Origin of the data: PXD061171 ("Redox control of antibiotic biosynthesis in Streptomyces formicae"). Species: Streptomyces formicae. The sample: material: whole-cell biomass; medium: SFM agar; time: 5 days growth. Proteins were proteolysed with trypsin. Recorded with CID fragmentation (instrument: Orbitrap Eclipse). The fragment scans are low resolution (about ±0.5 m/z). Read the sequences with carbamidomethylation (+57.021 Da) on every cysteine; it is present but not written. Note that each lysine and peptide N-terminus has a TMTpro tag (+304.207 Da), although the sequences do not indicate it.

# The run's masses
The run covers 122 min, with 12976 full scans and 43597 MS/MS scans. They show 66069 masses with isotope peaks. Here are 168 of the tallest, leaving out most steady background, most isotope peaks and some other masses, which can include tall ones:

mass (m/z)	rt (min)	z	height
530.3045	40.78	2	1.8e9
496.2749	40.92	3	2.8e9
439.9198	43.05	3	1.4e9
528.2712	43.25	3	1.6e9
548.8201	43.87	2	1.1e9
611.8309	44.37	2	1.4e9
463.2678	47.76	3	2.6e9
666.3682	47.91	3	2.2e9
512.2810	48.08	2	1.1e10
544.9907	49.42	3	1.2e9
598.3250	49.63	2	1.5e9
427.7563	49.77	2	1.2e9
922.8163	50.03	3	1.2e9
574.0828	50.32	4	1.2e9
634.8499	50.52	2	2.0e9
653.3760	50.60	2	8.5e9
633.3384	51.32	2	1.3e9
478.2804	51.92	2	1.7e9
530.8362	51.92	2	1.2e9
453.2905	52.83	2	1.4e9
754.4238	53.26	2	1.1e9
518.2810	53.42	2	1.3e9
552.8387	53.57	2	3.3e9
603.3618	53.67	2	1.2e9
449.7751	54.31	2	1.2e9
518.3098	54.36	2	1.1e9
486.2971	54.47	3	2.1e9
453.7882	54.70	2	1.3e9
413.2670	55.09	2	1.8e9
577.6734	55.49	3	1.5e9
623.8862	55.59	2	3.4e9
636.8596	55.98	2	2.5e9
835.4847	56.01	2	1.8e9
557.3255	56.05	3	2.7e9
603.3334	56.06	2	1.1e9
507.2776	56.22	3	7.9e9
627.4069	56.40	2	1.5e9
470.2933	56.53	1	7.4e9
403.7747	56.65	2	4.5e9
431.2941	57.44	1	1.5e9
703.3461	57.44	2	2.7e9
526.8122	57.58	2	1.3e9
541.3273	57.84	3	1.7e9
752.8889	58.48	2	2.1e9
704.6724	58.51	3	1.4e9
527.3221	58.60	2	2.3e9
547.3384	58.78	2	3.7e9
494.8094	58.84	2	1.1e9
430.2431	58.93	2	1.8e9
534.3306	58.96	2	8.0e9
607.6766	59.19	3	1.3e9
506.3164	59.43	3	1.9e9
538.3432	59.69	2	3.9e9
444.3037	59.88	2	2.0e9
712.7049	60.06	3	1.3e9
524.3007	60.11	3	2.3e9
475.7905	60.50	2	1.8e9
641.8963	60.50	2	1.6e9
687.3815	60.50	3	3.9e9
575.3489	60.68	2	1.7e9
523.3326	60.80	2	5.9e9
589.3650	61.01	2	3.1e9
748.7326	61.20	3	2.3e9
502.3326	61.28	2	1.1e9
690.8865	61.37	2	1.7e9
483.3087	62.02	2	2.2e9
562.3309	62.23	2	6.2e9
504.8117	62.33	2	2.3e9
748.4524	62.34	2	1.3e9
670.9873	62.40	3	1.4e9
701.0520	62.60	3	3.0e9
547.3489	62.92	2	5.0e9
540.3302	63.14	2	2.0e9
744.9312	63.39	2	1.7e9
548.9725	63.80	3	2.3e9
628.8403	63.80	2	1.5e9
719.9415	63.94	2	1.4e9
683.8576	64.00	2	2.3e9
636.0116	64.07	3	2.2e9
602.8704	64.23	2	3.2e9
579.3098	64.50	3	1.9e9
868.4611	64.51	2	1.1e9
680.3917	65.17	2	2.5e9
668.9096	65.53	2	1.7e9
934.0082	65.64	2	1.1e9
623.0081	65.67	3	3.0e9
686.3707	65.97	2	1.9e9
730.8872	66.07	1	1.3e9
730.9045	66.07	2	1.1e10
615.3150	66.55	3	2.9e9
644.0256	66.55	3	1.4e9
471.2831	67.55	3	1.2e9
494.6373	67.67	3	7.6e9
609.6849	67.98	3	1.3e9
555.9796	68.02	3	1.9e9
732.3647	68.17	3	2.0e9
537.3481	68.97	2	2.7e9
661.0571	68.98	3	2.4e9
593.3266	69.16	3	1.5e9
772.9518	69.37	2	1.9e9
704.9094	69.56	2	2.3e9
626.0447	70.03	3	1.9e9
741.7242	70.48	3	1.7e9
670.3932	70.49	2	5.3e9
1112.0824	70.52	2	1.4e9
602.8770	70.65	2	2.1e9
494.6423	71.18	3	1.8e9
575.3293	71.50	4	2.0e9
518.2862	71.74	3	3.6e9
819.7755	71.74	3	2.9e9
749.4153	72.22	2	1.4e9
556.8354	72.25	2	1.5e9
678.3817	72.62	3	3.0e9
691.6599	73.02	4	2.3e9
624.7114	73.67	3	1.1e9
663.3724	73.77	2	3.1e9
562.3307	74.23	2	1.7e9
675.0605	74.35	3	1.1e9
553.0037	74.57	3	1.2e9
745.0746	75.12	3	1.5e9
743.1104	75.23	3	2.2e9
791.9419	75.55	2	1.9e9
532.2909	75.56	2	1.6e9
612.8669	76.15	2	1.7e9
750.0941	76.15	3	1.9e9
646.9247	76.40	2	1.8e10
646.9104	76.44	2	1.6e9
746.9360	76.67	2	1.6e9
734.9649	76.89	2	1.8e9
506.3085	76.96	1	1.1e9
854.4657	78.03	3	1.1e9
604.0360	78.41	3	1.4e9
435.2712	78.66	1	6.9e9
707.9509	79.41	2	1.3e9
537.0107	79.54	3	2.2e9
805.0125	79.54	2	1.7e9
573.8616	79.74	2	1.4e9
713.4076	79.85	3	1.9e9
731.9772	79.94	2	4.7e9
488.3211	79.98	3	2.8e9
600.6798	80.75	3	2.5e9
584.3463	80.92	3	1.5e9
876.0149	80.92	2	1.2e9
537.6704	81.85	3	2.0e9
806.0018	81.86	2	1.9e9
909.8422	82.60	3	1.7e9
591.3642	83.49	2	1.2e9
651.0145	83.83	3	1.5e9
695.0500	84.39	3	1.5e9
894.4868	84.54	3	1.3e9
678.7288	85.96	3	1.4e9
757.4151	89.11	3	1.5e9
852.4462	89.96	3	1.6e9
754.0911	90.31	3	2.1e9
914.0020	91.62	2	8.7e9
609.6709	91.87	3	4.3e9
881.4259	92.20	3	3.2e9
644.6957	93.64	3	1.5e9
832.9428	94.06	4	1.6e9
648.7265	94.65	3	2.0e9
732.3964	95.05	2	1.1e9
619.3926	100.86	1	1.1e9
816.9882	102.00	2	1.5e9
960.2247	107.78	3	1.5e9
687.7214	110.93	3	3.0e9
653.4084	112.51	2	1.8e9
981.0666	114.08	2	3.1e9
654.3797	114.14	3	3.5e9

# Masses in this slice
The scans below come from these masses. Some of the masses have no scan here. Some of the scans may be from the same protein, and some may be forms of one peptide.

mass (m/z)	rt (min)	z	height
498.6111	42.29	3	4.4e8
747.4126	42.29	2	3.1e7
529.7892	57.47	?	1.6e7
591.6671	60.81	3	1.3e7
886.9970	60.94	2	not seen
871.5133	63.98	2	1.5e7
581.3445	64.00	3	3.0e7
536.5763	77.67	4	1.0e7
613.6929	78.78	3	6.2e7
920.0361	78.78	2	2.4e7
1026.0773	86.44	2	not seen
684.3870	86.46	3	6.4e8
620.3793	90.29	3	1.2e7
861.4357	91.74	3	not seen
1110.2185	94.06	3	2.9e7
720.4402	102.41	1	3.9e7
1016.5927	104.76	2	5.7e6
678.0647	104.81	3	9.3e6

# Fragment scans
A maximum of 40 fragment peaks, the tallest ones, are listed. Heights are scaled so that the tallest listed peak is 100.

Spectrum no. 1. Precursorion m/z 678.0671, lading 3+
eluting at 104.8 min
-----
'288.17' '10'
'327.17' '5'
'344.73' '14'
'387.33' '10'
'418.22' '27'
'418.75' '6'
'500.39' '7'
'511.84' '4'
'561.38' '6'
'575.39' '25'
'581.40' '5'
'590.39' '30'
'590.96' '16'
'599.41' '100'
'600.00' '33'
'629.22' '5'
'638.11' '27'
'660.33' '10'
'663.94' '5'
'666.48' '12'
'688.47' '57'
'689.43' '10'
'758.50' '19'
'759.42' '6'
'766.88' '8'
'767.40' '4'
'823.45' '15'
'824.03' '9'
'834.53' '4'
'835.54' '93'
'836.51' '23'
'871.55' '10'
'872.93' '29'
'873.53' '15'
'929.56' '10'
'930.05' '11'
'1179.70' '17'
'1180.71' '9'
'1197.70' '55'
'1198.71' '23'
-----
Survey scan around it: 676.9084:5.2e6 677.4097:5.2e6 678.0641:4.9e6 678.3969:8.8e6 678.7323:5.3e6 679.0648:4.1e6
Call: GVNLFPTQIEEIVLR
Confidence: probable
Interpreted peaks: 288.17 -> y2, 344.73 -> b4^2+, 387.33 -> y3, 575.39 -> b3, 581.40 -> b8^2+, 590.39 -> y10-H2O^2+, 599.41 -> y10^2+, 638.11 -> b9^2+, 663.94 -> y11-H2O^2+, 688.47 -> b4, 689.43 -> b4 13C, 758.50 -> y6, 759.42 -> y6 13C, 766.88 -> b11^2+, 823.45 -> b12^2+, 835.54 -> b5, 836.51 -> b5 13C, 871.55 -> y7, 872.93 -> b13^2+, 929.56 -> b14^2+, 1179.70 -> y10-H2O, 1180.71 -> y10-H2O 13C, 1197.70 -> y10, 1198.71 -> y10 13C

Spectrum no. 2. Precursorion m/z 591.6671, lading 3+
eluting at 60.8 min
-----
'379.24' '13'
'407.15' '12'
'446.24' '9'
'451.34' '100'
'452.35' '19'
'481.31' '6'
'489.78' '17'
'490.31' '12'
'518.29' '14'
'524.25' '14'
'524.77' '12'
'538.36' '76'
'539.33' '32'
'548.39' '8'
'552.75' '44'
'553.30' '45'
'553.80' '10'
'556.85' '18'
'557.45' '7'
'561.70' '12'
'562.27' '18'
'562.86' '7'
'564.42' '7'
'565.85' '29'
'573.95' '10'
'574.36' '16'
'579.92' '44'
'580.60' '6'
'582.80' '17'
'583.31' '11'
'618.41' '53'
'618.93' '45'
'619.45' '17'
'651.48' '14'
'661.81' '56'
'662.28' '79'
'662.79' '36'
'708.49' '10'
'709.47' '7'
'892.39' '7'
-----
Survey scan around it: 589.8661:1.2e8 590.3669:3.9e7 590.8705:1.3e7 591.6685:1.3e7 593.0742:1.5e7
Call: ADTGELSSGLSK
Confidence: probable
Interpreted peaks: 446.24 -> b6^2+, 451.34 -> y1, 452.35 -> y1 13C, 524.25 -> b8-H2O^2+, 538.36 -> y2, 539.33 -> y2 13C, 552.75 -> b9-H2O^2+, 561.70 -> b9^2+, 564.42 -> a3, 574.36 -> b3-H2O, 618.41 -> b10^2+, 651.48 -> y3, 662.28 -> b11^2+, 708.49 -> y4

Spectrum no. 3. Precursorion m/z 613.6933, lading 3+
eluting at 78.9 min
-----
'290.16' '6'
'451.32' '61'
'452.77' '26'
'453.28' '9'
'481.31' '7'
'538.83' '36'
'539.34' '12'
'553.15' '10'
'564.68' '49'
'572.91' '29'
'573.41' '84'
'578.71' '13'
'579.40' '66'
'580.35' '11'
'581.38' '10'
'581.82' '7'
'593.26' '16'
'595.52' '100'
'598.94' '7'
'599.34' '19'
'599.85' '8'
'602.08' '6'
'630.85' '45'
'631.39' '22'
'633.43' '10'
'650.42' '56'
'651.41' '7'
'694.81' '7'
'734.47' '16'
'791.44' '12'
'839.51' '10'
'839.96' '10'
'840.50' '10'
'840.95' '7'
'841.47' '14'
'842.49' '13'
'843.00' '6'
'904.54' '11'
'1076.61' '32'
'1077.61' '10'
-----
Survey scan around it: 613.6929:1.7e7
Call: VGCIGLGDIAQK
Confidence: confident
Interpreted peaks: 290.16 -> y2^2+, 451.32 -> y1, 452.77 -> b6^2+, 481.31 -> b7^2+, 538.83 -> b8^2+, 553.15 -> y8^2+, 579.40 -> y2, 580.35 -> y2 13C, 593.26 -> a3, 595.52 -> b9^2+, 630.85 -> b10^2+, 633.43 -> y3-NH3, 650.42 -> y3, 651.41 -> y3 13C, 694.81 -> b11^2+, 734.47 -> b4, 791.44 -> b5, 904.54 -> b6, 1076.61 -> b8, 1077.61 -> b8 13C

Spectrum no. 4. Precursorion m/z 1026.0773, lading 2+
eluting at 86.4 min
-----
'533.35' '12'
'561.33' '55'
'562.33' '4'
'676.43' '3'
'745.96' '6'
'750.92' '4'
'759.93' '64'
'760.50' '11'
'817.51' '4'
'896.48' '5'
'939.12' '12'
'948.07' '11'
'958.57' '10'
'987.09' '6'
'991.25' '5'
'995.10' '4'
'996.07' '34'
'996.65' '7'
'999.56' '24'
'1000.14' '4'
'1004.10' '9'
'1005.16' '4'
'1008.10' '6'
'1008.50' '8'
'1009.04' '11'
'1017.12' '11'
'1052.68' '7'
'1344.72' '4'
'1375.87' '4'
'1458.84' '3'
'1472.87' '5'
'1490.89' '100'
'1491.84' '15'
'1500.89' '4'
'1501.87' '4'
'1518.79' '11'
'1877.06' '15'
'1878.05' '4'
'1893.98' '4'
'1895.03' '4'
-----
Call: LDTYVRPLLDVSAER
Confidence: confident
Interpreted peaks: 533.35 -> b2, 561.33 -> y5, 562.33 -> y5 13C, 676.43 -> y6, 745.96 -> b10^2+, 750.92 -> y13-H2O^2+, 759.93 -> y13^2+, 817.51 -> y14^2+, 896.48 -> b5, 939.12 -> b14^2+, 999.56 -> y9, 1017.12 -> prec-H2O^2+, 1052.68 -> b6, 1375.87 -> b9, 1472.87 -> b10-H2O, 1490.89 -> b10, 1491.84 -> b10 13C, 1500.89 -> y13-H2O, 1518.79 -> y13, 1877.06 -> b14, 1878.05 -> b14 13C

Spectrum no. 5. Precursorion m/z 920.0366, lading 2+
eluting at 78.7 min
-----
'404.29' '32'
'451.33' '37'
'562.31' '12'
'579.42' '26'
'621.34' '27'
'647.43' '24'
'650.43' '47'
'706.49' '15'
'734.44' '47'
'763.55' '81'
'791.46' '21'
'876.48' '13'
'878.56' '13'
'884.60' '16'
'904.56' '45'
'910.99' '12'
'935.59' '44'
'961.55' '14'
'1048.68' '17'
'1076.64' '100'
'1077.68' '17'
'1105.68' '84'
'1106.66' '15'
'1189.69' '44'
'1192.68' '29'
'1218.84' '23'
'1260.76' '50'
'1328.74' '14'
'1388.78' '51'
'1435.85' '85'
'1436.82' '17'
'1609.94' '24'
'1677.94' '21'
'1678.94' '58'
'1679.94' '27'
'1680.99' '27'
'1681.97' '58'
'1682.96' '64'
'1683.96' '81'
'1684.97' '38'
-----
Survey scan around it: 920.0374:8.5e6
Same neutral mass as scan 3, at another charge and at about the same time. Recurring here: that scan's b4, b5, b6, b8, y1, y2 and y3.
Call: VGCIGLGDIAQK
Confidence: confident
Interpreted peaks: 404.29 -> b1, 451.33 -> y1, 562.31 -> y2-NH3, 579.42 -> y2, 621.34 -> b3, 650.43 -> y3, 706.49 -> a4, 734.44 -> b4, 763.55 -> y4, 791.46 -> b5, 876.48 -> a6, 878.56 -> y5, 904.56 -> b6, 910.99 -> prec-H2O^2+, 935.59 -> y6, 961.55 -> b7, 1048.68 -> y7, 1076.64 -> b8, 1077.68 -> b8 13C, 1105.68 -> y8, 1106.66 -> y8 13C, 1189.69 -> b9, 1218.84 -> y9, 1260.76 -> b10, 1388.78 -> b11, 1435.85 -> y11, 1436.82 -> y11 13C

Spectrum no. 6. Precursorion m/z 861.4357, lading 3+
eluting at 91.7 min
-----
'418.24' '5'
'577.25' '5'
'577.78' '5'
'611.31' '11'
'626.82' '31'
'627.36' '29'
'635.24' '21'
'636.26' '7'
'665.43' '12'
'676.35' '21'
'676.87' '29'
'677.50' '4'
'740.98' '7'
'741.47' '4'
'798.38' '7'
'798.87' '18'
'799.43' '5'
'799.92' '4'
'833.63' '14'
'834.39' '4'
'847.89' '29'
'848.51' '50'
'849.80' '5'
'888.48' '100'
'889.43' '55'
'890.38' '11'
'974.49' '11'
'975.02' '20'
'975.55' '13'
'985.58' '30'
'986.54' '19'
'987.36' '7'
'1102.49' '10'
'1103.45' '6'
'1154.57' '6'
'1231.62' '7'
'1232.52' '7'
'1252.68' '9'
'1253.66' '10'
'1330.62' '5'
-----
Call: FSPFTTPAVVEDVPGVTDDER
Confidence: probable
Interpreted peaks: 626.82 -> b9^2+, 635.24 -> y5, 676.87 -> b10^2+, 740.98 -> b11^2+, 798.87 -> b12^2+, 847.89 -> b13^2+, 849.80 -> y16^2+, 888.48 -> y8, 889.43 -> y8 13C, 975.02 -> b16^2+, 985.58 -> b6, 986.54 -> b6 13C, 1102.49 -> y10, 1103.45 -> y10 13C, 1231.62 -> y11, 1252.68 -> b9, 1330.62 -> y12

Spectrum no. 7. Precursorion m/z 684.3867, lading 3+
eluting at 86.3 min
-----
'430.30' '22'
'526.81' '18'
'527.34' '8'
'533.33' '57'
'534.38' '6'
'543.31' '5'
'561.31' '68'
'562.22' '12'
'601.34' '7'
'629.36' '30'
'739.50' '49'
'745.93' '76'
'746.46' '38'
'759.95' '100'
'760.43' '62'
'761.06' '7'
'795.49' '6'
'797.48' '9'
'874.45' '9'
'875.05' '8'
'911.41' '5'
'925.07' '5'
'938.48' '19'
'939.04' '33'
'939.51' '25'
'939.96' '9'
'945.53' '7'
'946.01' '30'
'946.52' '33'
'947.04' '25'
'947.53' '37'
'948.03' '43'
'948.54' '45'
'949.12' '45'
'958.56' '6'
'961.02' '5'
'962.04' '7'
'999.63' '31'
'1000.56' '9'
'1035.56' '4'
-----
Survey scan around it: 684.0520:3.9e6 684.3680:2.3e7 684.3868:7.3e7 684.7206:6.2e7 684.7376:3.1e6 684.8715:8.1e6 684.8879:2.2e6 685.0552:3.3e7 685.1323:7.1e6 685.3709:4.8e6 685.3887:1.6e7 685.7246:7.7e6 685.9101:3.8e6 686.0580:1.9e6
Same neutral mass as scan 4, in a different charge state and at about the same time. Recurring here: scan 4's b2, b10^2+, b14^2+, y5, y9 and y13^2+.
Call: LDTYVRPLLDVSAER
Confidence: confident
Interpreted peaks: 526.81 -> b6^2+, 533.33 -> b2, 534.38 -> b2 13C, 543.31 -> y5-H2O, 561.31 -> y5, 562.22 -> y5 13C, 745.93 -> b10^2+, 759.95 -> y13^2+, 795.49 -> b11^2+, 797.48 -> b4, 874.45 -> b13^2+, 939.04 -> b14^2+, 999.63 -> y9, 1000.56 -> y9 13C, 1035.56 -> b6-NH3

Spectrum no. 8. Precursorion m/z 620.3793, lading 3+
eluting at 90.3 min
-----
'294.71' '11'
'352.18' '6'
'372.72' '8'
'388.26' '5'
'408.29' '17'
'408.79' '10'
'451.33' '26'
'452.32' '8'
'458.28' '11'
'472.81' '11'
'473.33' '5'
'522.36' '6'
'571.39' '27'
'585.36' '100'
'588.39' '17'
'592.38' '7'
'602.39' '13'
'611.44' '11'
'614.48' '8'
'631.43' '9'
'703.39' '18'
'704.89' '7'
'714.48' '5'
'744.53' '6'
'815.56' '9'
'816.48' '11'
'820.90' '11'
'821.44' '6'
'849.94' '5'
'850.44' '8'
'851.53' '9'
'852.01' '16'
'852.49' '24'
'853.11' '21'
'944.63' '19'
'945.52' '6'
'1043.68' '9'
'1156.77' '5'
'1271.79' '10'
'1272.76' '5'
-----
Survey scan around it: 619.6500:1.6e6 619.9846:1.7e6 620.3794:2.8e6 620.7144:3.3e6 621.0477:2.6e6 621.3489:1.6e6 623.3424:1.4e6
Call: VLNLAEVIDHK
Confidence: confident
Interpreted peaks: 294.71 -> y2^2+, 352.18 -> y3^2+, 408.29 -> b5^2+, 451.33 -> y1, 452.32 -> y1 13C, 458.28 -> y5^2+, 472.81 -> b6^2+, 522.36 -> b7^2+, 571.39 -> y2-NH3, 588.39 -> y2, 631.43 -> b3, 703.39 -> y3, 704.89 -> b10^2+, 744.53 -> b4, 815.56 -> b5, 816.48 -> y4, 944.63 -> b6, 945.52 -> b6 13C, 1043.68 -> b7, 1156.77 -> b8, 1271.79 -> b9, 1272.76 -> b9 13C

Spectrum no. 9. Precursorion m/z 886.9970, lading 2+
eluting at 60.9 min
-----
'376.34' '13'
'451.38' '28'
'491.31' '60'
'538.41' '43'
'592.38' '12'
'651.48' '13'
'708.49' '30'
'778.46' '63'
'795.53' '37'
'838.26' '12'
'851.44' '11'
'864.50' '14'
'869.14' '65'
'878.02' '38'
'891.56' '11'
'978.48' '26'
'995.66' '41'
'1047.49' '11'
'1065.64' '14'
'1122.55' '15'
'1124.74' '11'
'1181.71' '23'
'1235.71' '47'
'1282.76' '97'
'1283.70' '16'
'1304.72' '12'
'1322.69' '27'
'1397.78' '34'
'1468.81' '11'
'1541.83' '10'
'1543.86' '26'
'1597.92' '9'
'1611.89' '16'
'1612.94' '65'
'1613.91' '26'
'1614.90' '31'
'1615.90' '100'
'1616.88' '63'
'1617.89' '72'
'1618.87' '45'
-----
Same neutral mass as scan 2, in a different charge state and at about the same time. The peaks in common include that scan's y1, y2, y3 and y4.
Call: ADTGELSSGLSK
Confidence: confident
Interpreted peaks: 376.34 -> b1, 451.38 -> y1, 491.31 -> b2, 538.41 -> y2, 592.38 -> b3, 651.48 -> y3, 708.49 -> y4, 778.46 -> b5, 795.53 -> y5, 864.50 -> y6-H2O, 878.02 -> prec-H2O^2+, 891.56 -> b6, 978.48 -> b7, 995.66 -> y7, 1047.49 -> b8-H2O, 1065.64 -> b8, 1122.55 -> b9, 1124.74 -> y8, 1181.71 -> y9, 1235.71 -> b10, 1282.76 -> y10, 1283.70 -> y10 13C, 1304.72 -> b11-H2O, 1322.69 -> b11, 1397.78 -> y11

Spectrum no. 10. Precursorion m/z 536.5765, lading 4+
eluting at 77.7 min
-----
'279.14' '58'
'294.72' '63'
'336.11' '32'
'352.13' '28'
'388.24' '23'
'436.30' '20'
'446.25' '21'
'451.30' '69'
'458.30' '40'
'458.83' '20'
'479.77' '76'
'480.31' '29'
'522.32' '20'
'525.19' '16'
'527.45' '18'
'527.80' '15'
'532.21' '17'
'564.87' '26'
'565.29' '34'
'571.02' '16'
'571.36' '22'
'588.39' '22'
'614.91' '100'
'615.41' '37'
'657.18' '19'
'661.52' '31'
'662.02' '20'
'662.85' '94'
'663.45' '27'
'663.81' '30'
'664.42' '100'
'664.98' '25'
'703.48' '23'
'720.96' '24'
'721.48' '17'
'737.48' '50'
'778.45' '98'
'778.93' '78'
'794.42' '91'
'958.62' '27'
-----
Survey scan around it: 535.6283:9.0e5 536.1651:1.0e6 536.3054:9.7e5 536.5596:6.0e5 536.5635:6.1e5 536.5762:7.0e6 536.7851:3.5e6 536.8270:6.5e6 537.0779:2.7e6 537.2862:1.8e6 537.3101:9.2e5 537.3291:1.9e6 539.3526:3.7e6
Compared with scan 8, the neutral mass is about 284.16 Da heavier. Shared peaks include scan 8's y1, y2, y2^2+, y3 and y3^2+. Shifted by that mass, divided by the ion's charge: that scan's b7^2+ to 664.42 (b9^2+ here).
Call: RQVLNLAEVIDHK
Confidence: confident
Interpreted peaks: 294.72 -> y2^2+, 352.13 -> y3^2+, 451.30 -> y1, 458.30 -> b5^2+ or y5^2+, 532.21 -> prec-H2O^4+, 565.29 -> b12^3+, 571.36 -> b2-H2O or y2-NH3, 588.39 -> y2, 614.91 -> y8^2+ or b8^2+, 664.42 -> b9^2+, 703.48 -> y3, 720.96 -> b10^2+, 778.93 -> b11^2+

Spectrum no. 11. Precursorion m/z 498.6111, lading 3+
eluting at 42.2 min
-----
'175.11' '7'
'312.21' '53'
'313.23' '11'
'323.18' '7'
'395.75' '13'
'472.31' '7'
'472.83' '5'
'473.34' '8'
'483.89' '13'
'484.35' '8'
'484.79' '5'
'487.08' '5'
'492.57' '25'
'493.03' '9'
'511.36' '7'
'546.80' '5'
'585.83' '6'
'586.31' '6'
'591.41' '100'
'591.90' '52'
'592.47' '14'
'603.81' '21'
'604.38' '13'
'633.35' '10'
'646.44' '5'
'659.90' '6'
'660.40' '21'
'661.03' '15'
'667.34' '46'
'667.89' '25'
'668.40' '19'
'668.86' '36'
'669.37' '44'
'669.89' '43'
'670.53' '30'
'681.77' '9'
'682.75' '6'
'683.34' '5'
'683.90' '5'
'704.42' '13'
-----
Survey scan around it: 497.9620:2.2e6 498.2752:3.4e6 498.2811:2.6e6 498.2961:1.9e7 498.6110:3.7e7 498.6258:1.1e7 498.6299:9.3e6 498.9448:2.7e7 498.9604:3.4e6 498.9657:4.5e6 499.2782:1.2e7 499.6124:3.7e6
Call: RVTEACANLR
Confidence: confident
Interpreted peaks: 175.11 -> y1, 395.75 -> b4^2+, 473.34 -> y4, 493.03 -> prec-H2O^3+, 511.36 -> b6^2+, 546.80 -> b7^2+, 603.81 -> b8^2+, 633.35 -> y5, 660.40 -> b9^2+, 704.42 -> y6

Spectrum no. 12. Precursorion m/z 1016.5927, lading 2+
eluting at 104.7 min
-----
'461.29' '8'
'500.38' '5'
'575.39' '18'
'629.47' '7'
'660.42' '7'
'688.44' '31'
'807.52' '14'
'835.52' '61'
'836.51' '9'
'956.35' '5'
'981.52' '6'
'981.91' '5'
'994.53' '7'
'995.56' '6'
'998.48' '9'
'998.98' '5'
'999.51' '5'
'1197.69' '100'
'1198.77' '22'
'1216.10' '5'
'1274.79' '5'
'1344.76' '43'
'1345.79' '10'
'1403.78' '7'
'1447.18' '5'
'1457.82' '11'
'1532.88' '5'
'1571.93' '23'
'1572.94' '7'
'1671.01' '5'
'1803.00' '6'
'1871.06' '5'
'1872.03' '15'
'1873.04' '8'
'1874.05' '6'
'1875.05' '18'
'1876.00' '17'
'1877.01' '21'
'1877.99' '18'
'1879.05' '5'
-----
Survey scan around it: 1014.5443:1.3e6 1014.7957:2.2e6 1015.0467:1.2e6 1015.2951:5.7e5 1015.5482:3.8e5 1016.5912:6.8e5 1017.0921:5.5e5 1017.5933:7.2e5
Same neutral mass as scan 1, in a different charge state and at about the same time. Recurring here: that scan's b3, b4, b5 and y10.
Call: GVNLFPTQIEEIVLR
Confidence: confident
Interpreted peaks: 461.29 -> b2, 500.38 -> y4, 575.39 -> b3, 629.47 -> y5, 660.42 -> a4, 688.44 -> b4, 807.52 -> a5, 835.52 -> b5, 836.51 -> b5 13C, 981.52 -> y8-H2O, 1197.69 -> y10, 1198.77 -> y10 13C, 1274.79 -> b9, 1344.76 -> y11, 1345.79 -> y11 13C, 1403.78 -> b10, 1457.82 -> y12, 1532.88 -> b11, 1571.93 -> y13, 1572.94 -> y13 13C, 1671.01 -> y14

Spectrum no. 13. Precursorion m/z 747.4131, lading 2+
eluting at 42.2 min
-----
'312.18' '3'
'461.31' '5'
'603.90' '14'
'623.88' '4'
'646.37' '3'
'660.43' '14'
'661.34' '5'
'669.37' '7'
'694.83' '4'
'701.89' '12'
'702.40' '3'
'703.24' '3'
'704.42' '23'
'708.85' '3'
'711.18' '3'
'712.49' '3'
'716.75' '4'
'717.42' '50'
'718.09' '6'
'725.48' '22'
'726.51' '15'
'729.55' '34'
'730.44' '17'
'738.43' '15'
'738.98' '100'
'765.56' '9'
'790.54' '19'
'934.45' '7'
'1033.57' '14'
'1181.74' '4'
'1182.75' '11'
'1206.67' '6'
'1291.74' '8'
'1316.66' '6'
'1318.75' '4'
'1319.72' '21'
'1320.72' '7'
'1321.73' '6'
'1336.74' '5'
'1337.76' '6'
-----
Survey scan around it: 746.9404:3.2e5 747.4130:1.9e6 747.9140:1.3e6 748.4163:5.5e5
The same neutral mass as scan 11, at another charge and at about the same time. Recurring here: scan 11's b8^2+, b9^2+ and y6.
Call: RVTEACANLR
Confidence: confident
Interpreted peaks: 461.31 -> b1, 603.90 -> b8^2+, 660.43 -> b9^2+, 704.42 -> y6, 738.43 -> prec-H2O^2+, 790.54 -> b4, 934.45 -> y8, 1033.57 -> y9, 1206.67 -> b8, 1291.74 -> a9, 1319.72 -> b9, 1320.72 -> b9 13C

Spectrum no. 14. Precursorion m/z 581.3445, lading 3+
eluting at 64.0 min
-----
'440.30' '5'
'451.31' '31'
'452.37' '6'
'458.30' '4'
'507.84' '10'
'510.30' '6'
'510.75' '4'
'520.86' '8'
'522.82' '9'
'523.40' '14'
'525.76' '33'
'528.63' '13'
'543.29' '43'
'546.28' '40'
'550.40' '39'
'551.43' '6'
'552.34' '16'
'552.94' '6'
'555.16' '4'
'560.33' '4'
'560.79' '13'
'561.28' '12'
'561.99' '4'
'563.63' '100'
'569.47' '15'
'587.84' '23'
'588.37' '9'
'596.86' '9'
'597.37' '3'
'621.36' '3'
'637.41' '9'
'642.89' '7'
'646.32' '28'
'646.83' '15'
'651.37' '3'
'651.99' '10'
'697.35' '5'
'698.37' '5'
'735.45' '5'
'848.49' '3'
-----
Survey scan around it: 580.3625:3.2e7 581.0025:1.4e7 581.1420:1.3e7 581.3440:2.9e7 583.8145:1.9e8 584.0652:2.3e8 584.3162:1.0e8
Call: VTTEIDGTAVK
Confidence: probable
Interpreted peaks: 451.31 -> y1, 452.37 -> y1 13C, 510.75 -> b7^2+, 550.40 -> y2, 551.43 -> y2 13C, 552.34 -> b8-H2O^2+, 561.28 -> b8^2+, 587.84 -> b9-H2O^2+, 596.86 -> b9^2+, 621.36 -> y3, 637.41 -> b10-H2O^2+, 646.32 -> b10^2+, 735.45 -> b4, 848.49 -> b5

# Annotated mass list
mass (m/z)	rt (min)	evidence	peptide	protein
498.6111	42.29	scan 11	RVTEACANLR	Fructose-bisphosphate aldolase (A0A291QCC4)
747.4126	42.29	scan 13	RVTEACANLR	Fructose-bisphosphate aldolase (A0A291QCC4)
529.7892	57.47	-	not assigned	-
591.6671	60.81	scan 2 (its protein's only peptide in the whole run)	ADTGELSSGLSK	Putative RNA polymerase sigma factor (A0A291QFS2) (rests on one peptide)
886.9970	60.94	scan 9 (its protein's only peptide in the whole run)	ADTGELSSGLSK	Putative RNA polymerase sigma factor (A0A291QFS2) (rests on one peptide)
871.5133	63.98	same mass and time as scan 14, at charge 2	VTTEIDGTAVK	mshB
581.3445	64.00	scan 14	VTTEIDGTAVK	mshB
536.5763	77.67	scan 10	RQVLNLAEVIDHK	Oxidoreductase, Gfo/Idh/MocA family (A0A291Q3J5)
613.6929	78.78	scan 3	VGCIGLGDIAQK	Oxidoreductase, Gfo/Idh/MocA family (A0A291Q3J5)
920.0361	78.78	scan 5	VGCIGLGDIAQK	Oxidoreductase, Gfo/Idh/MocA family (A0A291Q3J5)
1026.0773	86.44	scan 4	LDTYVRPLLDVSAER	Fructose-bisphosphate aldolase (A0A291QCC4)
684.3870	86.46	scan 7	LDTYVRPLLDVSAER	Fructose-bisphosphate aldolase (A0A291QCC4)
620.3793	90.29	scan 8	VLNLAEVIDHK	Oxidoreductase, Gfo/Idh/MocA family (A0A291Q3J5)
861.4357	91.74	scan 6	FSPFTTPAVVEDVPGVTDDER	mshB
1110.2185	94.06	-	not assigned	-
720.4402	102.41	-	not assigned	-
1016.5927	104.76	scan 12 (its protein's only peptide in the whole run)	GVNLFPTQIEEIVLR	paaF (rests on one peptide)
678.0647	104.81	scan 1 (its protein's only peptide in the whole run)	GVNLFPTQIEEIVLR	paaF (rests on one peptide)

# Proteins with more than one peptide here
- Scans 3, 5, 8 and 10: 3 peptides of Oxidoreductase, Gfo/Idh/MocA family (KY5_1070c, A0A291Q3J5). These scans cover residues 3-14 and 228-240 of its 301 residues.
- Scans 4, 7, 11 and 13: 2 peptides of Fructose-bisphosphate aldolase (KY5_4254, A0A291QCC4). These scans cover residues 102-116 and 327-336 of its 343 residues.
- Scans 6 and 14: 2 peptides of 1D-myo-inositol 2-acetamido-2-deoxy-alpha-D-glucopyranoside deacetylase (mshB, A0A291QEW4). These scans cover residues 205-236 of its 307 residues.